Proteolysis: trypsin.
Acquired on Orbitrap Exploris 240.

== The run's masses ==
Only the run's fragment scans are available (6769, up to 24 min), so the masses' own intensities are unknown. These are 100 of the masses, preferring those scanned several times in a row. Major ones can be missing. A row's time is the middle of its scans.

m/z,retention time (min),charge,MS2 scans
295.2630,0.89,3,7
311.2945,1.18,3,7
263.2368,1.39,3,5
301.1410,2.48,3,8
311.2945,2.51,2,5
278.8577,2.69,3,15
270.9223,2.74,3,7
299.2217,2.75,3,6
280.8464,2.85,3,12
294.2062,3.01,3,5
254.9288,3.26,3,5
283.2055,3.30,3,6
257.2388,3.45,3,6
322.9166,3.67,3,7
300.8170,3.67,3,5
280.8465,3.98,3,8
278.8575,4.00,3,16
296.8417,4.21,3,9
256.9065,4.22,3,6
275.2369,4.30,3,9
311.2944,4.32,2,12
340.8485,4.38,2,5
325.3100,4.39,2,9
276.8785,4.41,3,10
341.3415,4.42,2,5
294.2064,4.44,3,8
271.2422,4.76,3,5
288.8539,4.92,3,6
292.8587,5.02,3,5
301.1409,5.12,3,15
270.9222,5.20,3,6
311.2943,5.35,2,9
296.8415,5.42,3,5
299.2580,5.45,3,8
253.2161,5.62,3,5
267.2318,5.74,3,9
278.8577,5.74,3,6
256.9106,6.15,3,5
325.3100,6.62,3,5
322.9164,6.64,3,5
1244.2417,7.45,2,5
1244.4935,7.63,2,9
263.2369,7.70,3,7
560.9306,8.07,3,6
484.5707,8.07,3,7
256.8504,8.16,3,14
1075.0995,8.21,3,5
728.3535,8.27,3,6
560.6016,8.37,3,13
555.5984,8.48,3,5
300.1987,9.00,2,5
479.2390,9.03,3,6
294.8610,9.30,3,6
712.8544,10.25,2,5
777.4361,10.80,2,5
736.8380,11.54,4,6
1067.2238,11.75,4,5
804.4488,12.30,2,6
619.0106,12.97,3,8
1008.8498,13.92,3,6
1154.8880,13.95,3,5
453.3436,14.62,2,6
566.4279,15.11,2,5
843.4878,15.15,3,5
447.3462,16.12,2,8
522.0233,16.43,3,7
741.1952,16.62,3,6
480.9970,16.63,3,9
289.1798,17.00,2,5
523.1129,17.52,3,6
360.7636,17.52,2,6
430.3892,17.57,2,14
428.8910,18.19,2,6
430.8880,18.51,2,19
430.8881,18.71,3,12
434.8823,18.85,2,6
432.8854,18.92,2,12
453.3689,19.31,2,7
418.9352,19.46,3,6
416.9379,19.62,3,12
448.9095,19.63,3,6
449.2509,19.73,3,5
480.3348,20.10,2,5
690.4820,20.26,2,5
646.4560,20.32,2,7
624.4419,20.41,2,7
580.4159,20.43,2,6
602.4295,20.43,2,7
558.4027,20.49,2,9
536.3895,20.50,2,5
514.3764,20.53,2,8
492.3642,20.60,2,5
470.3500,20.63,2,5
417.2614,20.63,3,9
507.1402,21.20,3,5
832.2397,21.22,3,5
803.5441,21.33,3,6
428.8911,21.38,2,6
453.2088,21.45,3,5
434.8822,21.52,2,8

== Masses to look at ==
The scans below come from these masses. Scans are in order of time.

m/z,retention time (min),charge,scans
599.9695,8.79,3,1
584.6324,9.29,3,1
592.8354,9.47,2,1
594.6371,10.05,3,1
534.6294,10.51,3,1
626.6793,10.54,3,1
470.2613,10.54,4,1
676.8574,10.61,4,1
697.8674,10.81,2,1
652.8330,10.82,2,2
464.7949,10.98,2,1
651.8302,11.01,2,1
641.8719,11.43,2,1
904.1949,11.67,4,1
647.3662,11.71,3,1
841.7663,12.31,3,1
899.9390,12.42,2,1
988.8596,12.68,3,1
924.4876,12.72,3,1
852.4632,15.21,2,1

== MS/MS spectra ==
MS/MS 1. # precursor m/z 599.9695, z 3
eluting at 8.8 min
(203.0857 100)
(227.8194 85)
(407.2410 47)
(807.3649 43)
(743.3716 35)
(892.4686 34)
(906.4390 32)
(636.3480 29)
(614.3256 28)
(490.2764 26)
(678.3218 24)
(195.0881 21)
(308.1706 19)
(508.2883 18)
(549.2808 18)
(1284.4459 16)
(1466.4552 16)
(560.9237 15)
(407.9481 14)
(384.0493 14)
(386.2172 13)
Shortlist:
1. HGIVTQQQVEEVM(+15.99)QR (confidence 99%)
Annotation:
ion	m/z
b2	195.0881
b3	308.1706
y3-CH4SO	386.2172
b4	407.2410
b5-H2O	490.2764
b5	508.2883
y4	549.2808
y5-CH4SO	614.3256
b6	636.3480
y5	678.3218
y6-CH4SO	743.3716
y6	807.3649
b8	892.4686
y7	906.4390

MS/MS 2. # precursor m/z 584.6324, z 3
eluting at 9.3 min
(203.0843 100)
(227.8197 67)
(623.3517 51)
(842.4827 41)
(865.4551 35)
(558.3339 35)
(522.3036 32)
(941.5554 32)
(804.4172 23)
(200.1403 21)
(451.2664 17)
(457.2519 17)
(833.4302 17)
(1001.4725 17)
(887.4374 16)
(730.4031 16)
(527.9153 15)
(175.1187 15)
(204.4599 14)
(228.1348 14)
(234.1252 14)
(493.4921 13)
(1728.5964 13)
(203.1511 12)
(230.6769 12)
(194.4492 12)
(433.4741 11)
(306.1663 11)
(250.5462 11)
Shortlist:
1. SGGVRPGFEGGQTAIYR (confidence 50%)
2. SGGVRPGFEGGQTALYR (confidence 50%)
Annotation (best match):
ion	m/z
y1	175.1187
b7^2+	306.1663
y3	451.2664
b5	457.2519
y4	522.3036
y5	623.3517
y15^2+	804.4172
y8	865.4551
b9	887.4374
b11	1001.4725

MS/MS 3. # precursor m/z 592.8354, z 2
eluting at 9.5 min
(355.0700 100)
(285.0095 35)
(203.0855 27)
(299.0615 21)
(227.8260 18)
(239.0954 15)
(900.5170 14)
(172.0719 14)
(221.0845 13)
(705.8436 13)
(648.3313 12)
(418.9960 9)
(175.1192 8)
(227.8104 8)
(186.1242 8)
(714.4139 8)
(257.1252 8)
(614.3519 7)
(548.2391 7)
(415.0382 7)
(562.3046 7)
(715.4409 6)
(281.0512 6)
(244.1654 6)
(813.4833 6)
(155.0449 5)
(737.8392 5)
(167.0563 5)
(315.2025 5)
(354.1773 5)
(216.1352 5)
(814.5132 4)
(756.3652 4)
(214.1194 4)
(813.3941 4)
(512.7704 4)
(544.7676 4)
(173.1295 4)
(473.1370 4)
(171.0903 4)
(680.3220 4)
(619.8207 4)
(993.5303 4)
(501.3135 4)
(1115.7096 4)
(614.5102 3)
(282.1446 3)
Shortlist:
1. GNISVTANIAPK (confidence 90%)
Annotation:
ion	m/z
b2-NH3	155.0449
b2	172.0719
y2	244.1654
y3	315.2025
b4-H2O	354.1773
y7	714.4139
y8	813.4833
y9	900.5170

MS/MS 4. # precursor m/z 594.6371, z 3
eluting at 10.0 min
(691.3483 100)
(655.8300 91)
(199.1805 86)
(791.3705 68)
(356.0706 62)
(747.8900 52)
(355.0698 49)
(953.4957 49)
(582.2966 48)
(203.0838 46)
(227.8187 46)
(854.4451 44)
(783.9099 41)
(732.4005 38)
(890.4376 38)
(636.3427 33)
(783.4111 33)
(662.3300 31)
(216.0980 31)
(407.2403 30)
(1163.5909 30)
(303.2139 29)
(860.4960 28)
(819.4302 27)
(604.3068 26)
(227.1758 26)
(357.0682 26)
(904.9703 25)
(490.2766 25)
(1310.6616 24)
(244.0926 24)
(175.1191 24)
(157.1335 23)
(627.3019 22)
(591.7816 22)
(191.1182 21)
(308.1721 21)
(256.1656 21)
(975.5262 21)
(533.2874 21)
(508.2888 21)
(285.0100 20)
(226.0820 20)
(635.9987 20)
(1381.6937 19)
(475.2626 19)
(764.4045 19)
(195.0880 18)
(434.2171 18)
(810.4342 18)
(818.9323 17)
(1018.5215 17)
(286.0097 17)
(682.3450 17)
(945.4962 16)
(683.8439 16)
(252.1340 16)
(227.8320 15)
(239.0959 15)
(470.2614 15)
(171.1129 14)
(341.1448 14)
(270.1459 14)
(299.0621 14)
Relative to scan 1, this peptide measures about 16.00 Da lighter. The peaks in common include scan 1's b2, b3, b4, b5 and b6. Shifted by that mass: scan 1's y4 to 533.2874, y5 to 662.3300, y6 to 791.3705, y7 to 890.4376.
Shortlist:
1. HGIVTQQQVEEVMQR (confidence 99%)
Annotation:
ion	m/z
y1	175.1191
b2	195.0880
b3	308.1721
b4	407.2403
y3	434.2171
b5-H2O	490.2766
b5	508.2888
y4	533.2874
b6	636.3427
y5	662.3300
b7	764.4045
y6	791.3705
y7	890.4376

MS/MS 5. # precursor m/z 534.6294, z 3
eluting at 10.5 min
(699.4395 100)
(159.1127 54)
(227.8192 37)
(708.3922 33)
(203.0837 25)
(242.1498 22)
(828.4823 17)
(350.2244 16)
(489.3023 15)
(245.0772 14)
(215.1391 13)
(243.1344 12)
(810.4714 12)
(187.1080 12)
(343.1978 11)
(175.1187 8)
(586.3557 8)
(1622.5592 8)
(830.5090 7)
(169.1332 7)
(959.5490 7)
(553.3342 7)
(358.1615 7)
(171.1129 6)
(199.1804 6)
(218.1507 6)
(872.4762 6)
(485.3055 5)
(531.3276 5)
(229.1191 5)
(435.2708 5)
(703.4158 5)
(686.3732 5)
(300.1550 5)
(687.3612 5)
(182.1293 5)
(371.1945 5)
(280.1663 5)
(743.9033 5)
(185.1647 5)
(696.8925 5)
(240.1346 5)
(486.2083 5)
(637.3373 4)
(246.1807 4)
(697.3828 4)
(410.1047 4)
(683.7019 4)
Shortlist:
1. SVDELVEKLKNEAK (confidence 90%)
Annotation:
ion	m/z
a2	159.1127
b2	187.1080
y2	218.1507
y6-NH3^2+	343.1978
int. DEL	358.1615
y10^2+	586.3557
y12^2+	708.3922
y7	830.5090
y8	959.5490

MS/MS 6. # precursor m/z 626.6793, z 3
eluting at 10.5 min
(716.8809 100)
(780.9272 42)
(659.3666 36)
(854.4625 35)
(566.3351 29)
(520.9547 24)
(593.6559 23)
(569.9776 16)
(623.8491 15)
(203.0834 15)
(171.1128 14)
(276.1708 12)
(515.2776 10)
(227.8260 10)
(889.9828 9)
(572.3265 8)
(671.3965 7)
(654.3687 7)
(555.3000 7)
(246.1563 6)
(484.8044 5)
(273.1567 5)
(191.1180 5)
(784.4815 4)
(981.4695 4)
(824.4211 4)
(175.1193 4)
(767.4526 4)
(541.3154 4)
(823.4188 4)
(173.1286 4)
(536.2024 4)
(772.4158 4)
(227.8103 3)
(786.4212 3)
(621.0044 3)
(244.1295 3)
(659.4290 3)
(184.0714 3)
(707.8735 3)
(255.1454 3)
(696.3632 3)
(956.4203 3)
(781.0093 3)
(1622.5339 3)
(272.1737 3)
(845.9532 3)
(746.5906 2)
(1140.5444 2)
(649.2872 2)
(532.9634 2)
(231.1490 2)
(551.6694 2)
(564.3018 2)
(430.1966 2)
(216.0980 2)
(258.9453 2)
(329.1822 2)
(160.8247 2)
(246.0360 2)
Shortlist:
1. VAFKDADYALLVGSRPR (confidence 99%)
Annotation:
ion	m/z
b2	171.1128
y1	175.1193
int. KD	244.1295
y2-NH3	255.1454
y2	272.1737
int. FK	276.1708
int. KDAD	430.1966
y9^2+	484.8044
y14^3+	520.9547
y5-NH3	555.3000
y10^2+	566.3351
y15^3+	569.9776
y5	572.3265
y16^3+	593.6559
p-NH3^3+	621.0044
y11^2+	623.8491
y6-NH3	654.3687
y12^2+	659.3666
y6	671.3965
y13-H2O^2+	707.8735
y13^2+	716.8809
y7-NH3	767.4526
y14-NH3^2+	772.4158
y14^2+	780.9272
y7	784.4815
y15-NH3^2+	845.9532
y15^2+	854.4625
y16^2+	889.9828
b9	981.4695

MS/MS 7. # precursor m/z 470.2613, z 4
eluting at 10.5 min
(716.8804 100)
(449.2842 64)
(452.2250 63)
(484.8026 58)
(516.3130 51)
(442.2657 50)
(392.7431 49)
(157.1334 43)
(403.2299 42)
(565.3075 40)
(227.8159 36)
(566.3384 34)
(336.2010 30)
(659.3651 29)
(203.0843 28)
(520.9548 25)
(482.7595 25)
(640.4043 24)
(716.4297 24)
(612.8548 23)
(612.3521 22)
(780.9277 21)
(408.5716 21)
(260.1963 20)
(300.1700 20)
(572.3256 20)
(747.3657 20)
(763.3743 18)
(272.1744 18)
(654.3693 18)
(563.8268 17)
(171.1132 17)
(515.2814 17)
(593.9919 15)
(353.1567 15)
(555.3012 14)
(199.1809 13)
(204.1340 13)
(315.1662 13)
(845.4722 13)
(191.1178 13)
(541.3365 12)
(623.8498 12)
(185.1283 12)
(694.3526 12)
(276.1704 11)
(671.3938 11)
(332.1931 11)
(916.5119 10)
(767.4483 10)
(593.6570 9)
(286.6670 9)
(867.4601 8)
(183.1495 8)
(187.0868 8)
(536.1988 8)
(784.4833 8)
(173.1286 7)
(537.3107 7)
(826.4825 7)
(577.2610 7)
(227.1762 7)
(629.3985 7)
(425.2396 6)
Same neutral mass as scan 6, at another charge and at about the same time. Shared peaks include that scan's y9^2+, y10^2+, y11^2+, y12^2+, y13^2+, y14^2+, y14^3+ and y16^3+.
Shortlist:
1. VAFKDADYALLVGSRPR (confidence 99%)
Annotation:
ion	m/z
int. AL-CO	157.1334
b2	171.1132
int. AL	185.1283
int. LL-CO	199.1809
int. LL	227.1762
y2	272.1744
int. FK	276.1704
y5^2+	286.6670
b3-H2O	300.1700
int. KDA	315.1662
y6^2+	336.2010
y7^2+	392.7431
y8^2+	449.2842
y9^2+	484.8026
y14^3+	520.9548
y5-NH3	555.3012
y10^2+	566.3384
y5	572.3256
y16^3+	593.6570
y16^3+ iso1	593.9919
y11^2+	623.8498
y6-NH3	654.3693
y12^2+	659.3651
y6	671.3938
y13^2+	716.8804
b7	747.3657
y7-NH3	767.4483
y14^2+	780.9277
y7	784.4833

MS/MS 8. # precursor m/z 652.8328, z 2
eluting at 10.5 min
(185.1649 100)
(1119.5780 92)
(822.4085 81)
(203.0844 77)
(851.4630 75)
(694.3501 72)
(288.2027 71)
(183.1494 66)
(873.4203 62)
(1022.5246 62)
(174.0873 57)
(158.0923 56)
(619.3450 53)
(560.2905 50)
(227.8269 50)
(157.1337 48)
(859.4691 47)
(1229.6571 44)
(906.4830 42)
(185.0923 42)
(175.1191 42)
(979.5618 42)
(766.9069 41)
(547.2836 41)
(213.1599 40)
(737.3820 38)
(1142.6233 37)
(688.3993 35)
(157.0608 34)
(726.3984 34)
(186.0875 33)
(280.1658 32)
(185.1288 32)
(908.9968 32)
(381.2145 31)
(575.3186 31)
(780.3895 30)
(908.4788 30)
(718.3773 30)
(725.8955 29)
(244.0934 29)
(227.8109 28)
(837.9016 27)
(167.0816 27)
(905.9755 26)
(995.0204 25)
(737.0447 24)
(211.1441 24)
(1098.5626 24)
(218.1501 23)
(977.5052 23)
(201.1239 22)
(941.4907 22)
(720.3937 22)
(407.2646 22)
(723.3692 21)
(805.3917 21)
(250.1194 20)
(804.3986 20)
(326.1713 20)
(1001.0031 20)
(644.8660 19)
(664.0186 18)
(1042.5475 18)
Shortlist:
1. NAPSIQFGSDLR (confidence 99%)
Annotation:
ion	m/z
a2	158.0923
y1	175.1191
b2	186.0875
y2	288.2027
y5	547.2836
y10^2+	560.2905
y6	694.3501
y7-H2O	804.3986
y7	822.4085
y9	1022.5246
y10	1119.5780

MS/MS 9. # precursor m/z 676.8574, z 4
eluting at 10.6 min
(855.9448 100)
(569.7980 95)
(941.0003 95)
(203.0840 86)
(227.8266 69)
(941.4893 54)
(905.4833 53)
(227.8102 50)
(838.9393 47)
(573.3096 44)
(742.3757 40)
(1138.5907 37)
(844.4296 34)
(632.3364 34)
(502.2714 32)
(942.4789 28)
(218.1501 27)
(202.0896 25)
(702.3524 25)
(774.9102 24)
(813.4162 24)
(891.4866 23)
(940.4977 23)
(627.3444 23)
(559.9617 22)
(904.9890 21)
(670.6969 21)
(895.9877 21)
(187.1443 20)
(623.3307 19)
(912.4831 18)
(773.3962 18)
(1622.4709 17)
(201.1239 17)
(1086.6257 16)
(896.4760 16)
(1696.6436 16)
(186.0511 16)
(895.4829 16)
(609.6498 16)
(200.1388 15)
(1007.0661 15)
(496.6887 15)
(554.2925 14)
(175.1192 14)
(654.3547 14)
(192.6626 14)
Shortlist:
1. DIDHLRKEQIQTAQLAAAEAAANAR (confidence 90%)
Annotation:
ion	m/z
y1	175.1192
a2	201.1239
y5	502.2714
y12-H2O^2+	569.7980
y6	573.3096
y7	702.3524
y8	773.3962
b13^2+	774.9102
b14^2+	838.9393
y9	844.4296
b15^2+	895.4829
b15^2+ iso1	895.9877
y12-H2O	1138.5907

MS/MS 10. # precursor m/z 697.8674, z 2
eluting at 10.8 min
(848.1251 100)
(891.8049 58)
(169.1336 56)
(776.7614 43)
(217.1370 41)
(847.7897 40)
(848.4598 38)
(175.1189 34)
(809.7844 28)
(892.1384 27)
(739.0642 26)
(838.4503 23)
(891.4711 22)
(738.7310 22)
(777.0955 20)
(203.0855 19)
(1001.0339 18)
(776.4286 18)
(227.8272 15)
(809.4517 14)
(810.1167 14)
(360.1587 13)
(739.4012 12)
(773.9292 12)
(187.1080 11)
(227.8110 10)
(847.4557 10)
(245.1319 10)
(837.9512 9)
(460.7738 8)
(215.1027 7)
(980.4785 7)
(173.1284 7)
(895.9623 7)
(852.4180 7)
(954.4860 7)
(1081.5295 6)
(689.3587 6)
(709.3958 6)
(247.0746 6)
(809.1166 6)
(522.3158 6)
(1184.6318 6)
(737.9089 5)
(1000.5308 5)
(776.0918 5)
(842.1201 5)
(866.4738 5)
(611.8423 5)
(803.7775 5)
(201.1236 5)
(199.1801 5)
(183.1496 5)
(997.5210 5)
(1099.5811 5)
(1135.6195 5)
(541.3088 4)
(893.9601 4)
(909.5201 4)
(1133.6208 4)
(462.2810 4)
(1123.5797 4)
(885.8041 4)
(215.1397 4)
Shortlist:
1. SLLTQYSEQGLR (confidence 90%)
Annotation:
ion	m/z
a2	173.1284
y1	175.1189
b2	201.1236
y6	689.3587
y7	852.4180
y8	980.4785
y9	1081.5295

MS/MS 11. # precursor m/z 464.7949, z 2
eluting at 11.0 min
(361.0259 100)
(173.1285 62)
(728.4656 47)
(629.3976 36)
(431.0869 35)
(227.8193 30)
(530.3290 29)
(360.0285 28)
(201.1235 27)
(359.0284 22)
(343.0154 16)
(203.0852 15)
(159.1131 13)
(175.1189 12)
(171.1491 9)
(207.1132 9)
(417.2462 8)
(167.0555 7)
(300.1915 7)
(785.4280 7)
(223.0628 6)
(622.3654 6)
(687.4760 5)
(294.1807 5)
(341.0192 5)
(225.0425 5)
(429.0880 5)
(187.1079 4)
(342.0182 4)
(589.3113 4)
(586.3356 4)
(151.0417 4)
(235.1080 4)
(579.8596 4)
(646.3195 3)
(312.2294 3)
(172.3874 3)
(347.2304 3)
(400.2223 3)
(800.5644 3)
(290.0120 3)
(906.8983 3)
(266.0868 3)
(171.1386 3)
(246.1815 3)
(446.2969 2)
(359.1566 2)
Shortlist:
1. SIVVLIER (confidence 99%)
Annotation:
ion	m/z
a2	173.1285
y1	175.1189
b2	201.1235
b3	300.1915
int. IVV	312.2294
y3-NH3	400.2223
y3	417.2462
y4	530.3290
y5	629.3976
y6	728.4656

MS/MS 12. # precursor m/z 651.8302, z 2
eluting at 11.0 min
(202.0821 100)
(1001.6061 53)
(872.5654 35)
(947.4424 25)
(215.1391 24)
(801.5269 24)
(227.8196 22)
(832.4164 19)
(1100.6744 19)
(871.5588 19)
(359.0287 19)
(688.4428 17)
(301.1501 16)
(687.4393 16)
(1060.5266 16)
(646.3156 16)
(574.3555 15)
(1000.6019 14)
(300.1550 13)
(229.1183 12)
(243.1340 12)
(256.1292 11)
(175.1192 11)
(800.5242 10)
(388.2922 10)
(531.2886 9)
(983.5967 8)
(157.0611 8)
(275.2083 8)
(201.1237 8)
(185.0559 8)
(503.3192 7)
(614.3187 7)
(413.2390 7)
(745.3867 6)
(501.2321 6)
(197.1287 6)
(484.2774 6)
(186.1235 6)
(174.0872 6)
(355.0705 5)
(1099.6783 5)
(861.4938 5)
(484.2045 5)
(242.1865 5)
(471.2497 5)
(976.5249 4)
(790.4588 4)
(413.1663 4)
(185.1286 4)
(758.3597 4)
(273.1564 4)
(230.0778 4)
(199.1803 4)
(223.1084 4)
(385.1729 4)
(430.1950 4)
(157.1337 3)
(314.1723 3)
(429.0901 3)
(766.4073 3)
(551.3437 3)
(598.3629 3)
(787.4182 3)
Shortlist:
1. ELLDSVDNLER (confidence 99%)
Annotation:
ion	m/z
y1	175.1192
a2	215.1391
b2	243.1340
b4	471.2497
y4	531.2886
y5	646.3156
y6	745.3867
y7	832.4164
y8	947.4424
y9	1060.5266

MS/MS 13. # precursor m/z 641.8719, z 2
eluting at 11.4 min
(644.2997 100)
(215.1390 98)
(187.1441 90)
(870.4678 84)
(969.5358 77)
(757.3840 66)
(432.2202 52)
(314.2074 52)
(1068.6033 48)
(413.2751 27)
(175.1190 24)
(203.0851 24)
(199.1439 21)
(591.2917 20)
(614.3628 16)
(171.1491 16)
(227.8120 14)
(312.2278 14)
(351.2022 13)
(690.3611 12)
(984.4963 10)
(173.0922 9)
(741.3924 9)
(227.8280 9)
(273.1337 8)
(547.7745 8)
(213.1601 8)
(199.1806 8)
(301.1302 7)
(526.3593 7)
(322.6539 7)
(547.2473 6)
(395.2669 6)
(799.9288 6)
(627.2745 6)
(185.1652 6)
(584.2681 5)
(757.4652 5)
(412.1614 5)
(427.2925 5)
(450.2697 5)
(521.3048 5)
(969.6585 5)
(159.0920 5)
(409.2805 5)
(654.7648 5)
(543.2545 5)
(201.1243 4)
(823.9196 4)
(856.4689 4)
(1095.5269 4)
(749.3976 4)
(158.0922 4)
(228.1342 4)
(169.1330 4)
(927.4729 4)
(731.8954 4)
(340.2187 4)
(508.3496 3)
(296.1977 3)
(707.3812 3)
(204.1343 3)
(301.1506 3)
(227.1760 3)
Shortlist:
1. TIVVILPDAGER (confidence 99%)
Annotation:
ion	m/z
y1-NH3	158.0922
int. VV-CO	171.1491
y1	175.1190
int. IV-CO	185.1652
a2	187.1441
int. VV	199.1439
int. IL-CO	199.1806
int. IV	213.1601
b2	215.1390
int. IL	227.1760
b3-H2O	296.1977
int. IVV	312.2278
b3	314.2074
y6^2+	322.6539
b4-H2O	395.2669
b4	413.2751
y4	432.2202
b5-H2O	508.3496
b5	526.3593
y5	547.2473
y6-NH3	627.2745
y6	644.2997
y7	757.3840
y8	870.4678
y9	969.5358
y10	1068.6033

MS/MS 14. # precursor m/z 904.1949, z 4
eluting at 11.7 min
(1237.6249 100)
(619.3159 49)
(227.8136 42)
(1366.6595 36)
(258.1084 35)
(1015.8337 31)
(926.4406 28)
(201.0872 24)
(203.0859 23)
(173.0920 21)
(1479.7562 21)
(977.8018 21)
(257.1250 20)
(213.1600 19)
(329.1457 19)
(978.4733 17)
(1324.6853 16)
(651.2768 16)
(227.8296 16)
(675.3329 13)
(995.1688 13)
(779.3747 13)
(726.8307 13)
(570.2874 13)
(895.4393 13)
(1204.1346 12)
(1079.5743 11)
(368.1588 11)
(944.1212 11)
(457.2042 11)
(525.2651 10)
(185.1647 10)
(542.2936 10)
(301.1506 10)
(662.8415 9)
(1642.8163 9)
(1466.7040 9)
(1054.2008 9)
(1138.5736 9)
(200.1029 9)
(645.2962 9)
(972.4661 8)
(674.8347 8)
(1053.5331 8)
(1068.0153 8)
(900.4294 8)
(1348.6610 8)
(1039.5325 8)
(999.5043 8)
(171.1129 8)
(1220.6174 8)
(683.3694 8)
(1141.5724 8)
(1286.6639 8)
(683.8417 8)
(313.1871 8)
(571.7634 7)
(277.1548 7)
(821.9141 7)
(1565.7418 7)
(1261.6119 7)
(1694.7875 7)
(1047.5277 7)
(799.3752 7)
Shortlist:
1. AEGAQLLTGGGDRQEVGQGFYIEPTIFKGDNSMK (confidence 90%)
Annotation:
ion	m/z
a2	173.0920
int. AQ	200.1029
b2	201.0872
int. GAQ	257.1250
b3	258.1084
int. YI	277.1548
a4	301.1506
int. AQL	313.1871
b4	329.1457
int. GFY	368.1588
b5	457.2042
a6	542.2936
b6	570.2874
y11^2+	619.3159
y6	651.2768
y12-H2O^2+	674.8347
y12-NH3^2+	675.3329
b7	683.3694
y12^2+	683.8417
y7	779.3747
y14^2+	821.9141
y15^2+	895.4393
y8	926.4406
y26^3+	944.1212
y27^3+	977.8018
y9	1039.5325
b21^2+	1068.0153
y32^3+	1138.5736
y11	1237.6249
y12-H2O	1348.6610
y12	1366.6595
b15-NH3	1466.7040
y13	1479.7562
b16-NH3	1565.7418
y14	1642.8163

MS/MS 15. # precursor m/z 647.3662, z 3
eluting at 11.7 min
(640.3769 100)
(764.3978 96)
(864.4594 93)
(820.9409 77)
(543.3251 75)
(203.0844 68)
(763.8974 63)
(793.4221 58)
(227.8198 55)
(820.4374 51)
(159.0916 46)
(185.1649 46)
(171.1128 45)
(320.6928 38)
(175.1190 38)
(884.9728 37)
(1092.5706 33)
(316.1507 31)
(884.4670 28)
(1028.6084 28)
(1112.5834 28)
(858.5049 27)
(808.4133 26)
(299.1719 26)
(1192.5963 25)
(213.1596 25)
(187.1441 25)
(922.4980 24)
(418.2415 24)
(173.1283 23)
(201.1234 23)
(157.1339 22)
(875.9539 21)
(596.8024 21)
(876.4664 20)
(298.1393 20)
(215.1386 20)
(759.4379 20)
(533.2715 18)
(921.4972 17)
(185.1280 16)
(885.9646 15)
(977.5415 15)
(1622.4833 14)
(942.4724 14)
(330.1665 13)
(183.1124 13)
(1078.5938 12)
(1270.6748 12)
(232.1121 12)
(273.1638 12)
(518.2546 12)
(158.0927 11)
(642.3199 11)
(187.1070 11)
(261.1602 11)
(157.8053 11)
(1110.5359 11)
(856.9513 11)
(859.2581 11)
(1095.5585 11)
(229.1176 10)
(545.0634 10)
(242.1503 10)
Shortlist:
1. LVAADGEQKGIVSLAEALR (confidence 90%)
Annotation:
ion	m/z
y1-NH3	158.0927
y1	175.1190
a2	185.1649
b2	213.1596
int. VAA	242.1503
y7	759.4379
y16-NH3^2+	820.4374
y16-NH3^2+ iso1	820.9409
y8	858.5049
y17^2+	864.4594
y10	1028.6084

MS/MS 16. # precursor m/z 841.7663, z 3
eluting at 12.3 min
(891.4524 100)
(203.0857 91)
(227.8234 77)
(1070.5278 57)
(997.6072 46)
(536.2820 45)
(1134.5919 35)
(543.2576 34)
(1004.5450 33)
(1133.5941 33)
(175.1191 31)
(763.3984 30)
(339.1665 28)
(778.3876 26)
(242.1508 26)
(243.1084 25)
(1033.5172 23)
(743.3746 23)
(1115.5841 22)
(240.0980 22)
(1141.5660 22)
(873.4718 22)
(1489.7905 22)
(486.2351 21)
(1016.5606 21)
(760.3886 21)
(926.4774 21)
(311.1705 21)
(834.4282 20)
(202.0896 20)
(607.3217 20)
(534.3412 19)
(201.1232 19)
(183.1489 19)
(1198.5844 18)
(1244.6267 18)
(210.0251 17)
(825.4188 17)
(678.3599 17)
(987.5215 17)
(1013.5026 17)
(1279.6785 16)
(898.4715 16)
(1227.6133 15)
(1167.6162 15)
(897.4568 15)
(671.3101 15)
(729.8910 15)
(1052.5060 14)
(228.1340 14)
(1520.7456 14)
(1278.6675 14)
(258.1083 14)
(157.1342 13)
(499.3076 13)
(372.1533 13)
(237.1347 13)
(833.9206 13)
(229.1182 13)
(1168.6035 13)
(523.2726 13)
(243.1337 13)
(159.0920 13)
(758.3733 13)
Shortlist:
1. QLLSGNFINQEFQIGASSNQTVK (confidence 90%)
Annotation:
ion	m/z
b2	242.1508
int. NQE	372.1533
b7-NH3	743.3746
b7	760.3886
y7	763.3984
y8	834.4282
b8	873.4718
y9	891.4524
b9	987.5215
y10	1004.5450
b10	1115.5841
y21^2+	1141.5660
b11-NH3	1227.6133
b11	1244.6267
y12	1279.6785

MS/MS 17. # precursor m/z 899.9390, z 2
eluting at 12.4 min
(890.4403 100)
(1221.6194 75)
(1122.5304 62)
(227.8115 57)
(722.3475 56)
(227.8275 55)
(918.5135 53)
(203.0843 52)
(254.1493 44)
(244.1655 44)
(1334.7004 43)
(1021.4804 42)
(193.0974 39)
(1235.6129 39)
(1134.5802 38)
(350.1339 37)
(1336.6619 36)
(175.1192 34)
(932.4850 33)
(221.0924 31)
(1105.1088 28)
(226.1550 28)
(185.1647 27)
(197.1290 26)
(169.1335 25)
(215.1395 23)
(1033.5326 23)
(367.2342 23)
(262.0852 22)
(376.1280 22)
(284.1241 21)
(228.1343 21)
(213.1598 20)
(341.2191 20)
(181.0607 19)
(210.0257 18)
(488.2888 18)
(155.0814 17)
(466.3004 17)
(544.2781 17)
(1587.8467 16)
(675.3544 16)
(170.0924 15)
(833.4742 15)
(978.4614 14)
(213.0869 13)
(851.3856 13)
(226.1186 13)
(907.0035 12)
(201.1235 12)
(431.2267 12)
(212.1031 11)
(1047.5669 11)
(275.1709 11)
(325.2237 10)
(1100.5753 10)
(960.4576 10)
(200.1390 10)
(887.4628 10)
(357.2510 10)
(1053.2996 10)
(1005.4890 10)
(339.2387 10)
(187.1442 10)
Shortlist:
1. GYEITLTMPASMSLER (confidence 99%)
Annotation:
ion	m/z
y1	175.1192
a2	193.0974
b2-H2O	203.0843
b2	221.0924
b3	350.1339
y6	722.3475
y8	890.4403
y9	1021.4804
y10	1122.5304
y11	1235.6129
y12	1336.6619
Likely interfering peptide: IVGPVLSSEPYGIMLPK (2+), giving b2 213.1598, y2 244.1655, y3 357.2510, b4 367.2342, b5 466.3004, y4 488.2888, y8 918.5135, y10 1134.5802, y11 1221.6194, y12 1334.7004, y15 1587.8467

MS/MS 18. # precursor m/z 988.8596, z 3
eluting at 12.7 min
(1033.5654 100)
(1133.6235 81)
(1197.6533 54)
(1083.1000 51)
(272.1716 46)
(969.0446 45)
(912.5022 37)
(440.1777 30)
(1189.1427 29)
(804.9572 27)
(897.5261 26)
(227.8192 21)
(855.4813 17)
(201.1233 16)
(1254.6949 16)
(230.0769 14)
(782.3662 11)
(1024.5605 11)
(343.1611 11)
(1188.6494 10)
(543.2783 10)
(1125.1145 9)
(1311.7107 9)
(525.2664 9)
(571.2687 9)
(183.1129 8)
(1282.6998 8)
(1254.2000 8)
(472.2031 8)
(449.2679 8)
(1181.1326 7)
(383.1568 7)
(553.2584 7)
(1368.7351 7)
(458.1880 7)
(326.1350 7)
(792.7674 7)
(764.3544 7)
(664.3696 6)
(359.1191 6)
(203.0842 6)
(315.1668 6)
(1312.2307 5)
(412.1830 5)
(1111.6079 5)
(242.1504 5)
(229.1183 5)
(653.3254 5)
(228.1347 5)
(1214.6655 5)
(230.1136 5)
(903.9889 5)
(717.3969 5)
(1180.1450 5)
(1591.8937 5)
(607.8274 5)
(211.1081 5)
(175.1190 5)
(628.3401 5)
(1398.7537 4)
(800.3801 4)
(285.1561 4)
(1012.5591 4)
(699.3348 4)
Shortlist:
1. EVDGGLQTVELNTPAIITTDLRLNEPR (confidence 99%)
Annotation:
ion	m/z
y1	175.1190
a2	201.1233
b2-H2O	211.1081
int. LN	228.1347
b2	229.1183
int. DGG	230.0769
int. QT	230.1136
int. LQ	242.1504
y2	272.1716
b3-H2O	326.1350
int. DGGL	343.1611
b4-H2O	383.1568
b5-H2O	440.1777
y7^2+	449.2679
b5	458.1880
a6	543.2783
b6-H2O	553.2584
b6	571.2687
y10^2+	607.8274
y5	628.3401
y11^2+	664.3696
b7	699.3348
b8-H2O	782.3662
b8	800.3801
y14^2+	804.9572
y15^2+	855.4813
y7	897.5261
y16-NH3^2+	903.9889
y16^2+	912.5022
y17^2+	969.0446
y8	1012.5591
y18-H2O^2+	1024.5605
y18^2+	1033.5654
y19^2+	1083.1000
y20-NH3^2+	1125.1145
y20^2+	1133.6235
y21-H2O^2+	1188.6494
y21-NH3^2+	1189.1427
y21^2+	1197.6533
y22^2+	1254.2000
y22^2+ iso1	1254.6949
y25^2+	1368.7351
y14-NH3	1591.8937

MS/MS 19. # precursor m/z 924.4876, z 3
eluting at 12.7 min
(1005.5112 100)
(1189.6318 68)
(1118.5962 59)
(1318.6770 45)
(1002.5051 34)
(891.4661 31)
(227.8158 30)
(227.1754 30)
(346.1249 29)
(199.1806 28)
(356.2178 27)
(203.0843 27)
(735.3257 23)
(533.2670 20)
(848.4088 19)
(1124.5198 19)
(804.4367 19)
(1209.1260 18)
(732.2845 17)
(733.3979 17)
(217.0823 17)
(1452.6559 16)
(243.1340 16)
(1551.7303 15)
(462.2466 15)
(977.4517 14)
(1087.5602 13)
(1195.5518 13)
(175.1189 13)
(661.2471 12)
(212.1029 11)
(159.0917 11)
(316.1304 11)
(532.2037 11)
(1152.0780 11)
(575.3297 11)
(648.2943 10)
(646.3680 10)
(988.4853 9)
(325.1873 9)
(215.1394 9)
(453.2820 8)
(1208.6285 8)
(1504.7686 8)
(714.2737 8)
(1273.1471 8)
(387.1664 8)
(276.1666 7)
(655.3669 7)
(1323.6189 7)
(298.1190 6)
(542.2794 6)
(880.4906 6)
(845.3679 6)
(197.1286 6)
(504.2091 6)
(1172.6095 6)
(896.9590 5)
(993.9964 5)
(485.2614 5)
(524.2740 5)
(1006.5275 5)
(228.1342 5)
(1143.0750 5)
Shortlist:
1. ILEIEGLPNLKVEQAFELSDASAER (confidence 99%)
Annotation:
ion	m/z
y1	175.1189
a2	199.1806
b2	227.1754
int. LPN	325.1873
b3	356.2178
int. PNLK	453.2820
int. LEIE	485.2614
y5	533.2670
y6	648.2943
b6	655.3669
y7	735.3257
y8	848.4088
y16^2+	896.9590
y9	977.4517
y18-NH3^2+	993.9964
y18^2+	1002.5051
y20^2+	1087.5602
y10	1124.5198
y21-H2O^2+	1143.0750
y21^2+	1152.0780
y11	1195.5518
y22^2+	1208.6285
y22^2+ iso1	1209.1260
y23^2+	1273.1471
y12	1323.6189
y13	1452.6559
y14	1551.7303

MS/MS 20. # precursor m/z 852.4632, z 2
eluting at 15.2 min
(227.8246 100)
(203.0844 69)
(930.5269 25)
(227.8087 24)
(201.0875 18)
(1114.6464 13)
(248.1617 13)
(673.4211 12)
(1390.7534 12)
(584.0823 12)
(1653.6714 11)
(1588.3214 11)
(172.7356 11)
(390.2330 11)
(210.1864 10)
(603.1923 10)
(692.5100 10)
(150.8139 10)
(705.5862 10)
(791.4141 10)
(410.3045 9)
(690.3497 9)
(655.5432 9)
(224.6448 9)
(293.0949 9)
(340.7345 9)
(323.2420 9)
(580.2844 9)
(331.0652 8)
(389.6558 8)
Shortlist:
1. EAIFEALEQALVAATK (confidence 90%)
Annotation:
ion	m/z
b2	201.0875
y2	248.1617
y4	390.2330
y7	673.4211
y9	930.5269
y11	1114.6464
y13	1390.7534

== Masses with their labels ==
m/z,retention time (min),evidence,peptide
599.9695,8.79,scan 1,HGIVTQQQVEEVM(+15.99)QR
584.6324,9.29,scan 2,SGGVRPGFEGGQTAIYR (I or L uncertain)
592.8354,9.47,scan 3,GNISVTANIAPK
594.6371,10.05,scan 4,HGIVTQQQVEEVMQR
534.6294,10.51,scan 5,SVDELVEKLKNEAK
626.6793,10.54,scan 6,VAFKDADYALLVGSRPR
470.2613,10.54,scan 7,VAFKDADYALLVGSRPR
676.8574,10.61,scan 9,DIDHLRKEQIQTAQLAAAEAAANAR
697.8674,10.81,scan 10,SLLTQYSEQGLR
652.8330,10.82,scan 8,NAPSIQFGSDLR
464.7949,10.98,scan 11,SIVVLIER
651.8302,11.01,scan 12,ELLDSVDNLER
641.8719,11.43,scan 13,TIVVILPDAGER
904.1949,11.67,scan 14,AEGAQLLTGGGDRQEVGQGFYIEPTIFKGDNSMK
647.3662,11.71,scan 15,LVAADGEQKGIVSLAEALR
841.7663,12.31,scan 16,QLLSGNFINQEFQIGASSNQTVK
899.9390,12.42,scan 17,GYEITLTMPASMSLER
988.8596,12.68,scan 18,EVDGGLQTVELNTPAIITTDLRLNEPR
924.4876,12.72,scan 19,ILEIEGLPNLKVEQAFELSDASAER
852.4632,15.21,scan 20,EAIFEALEQALVAATK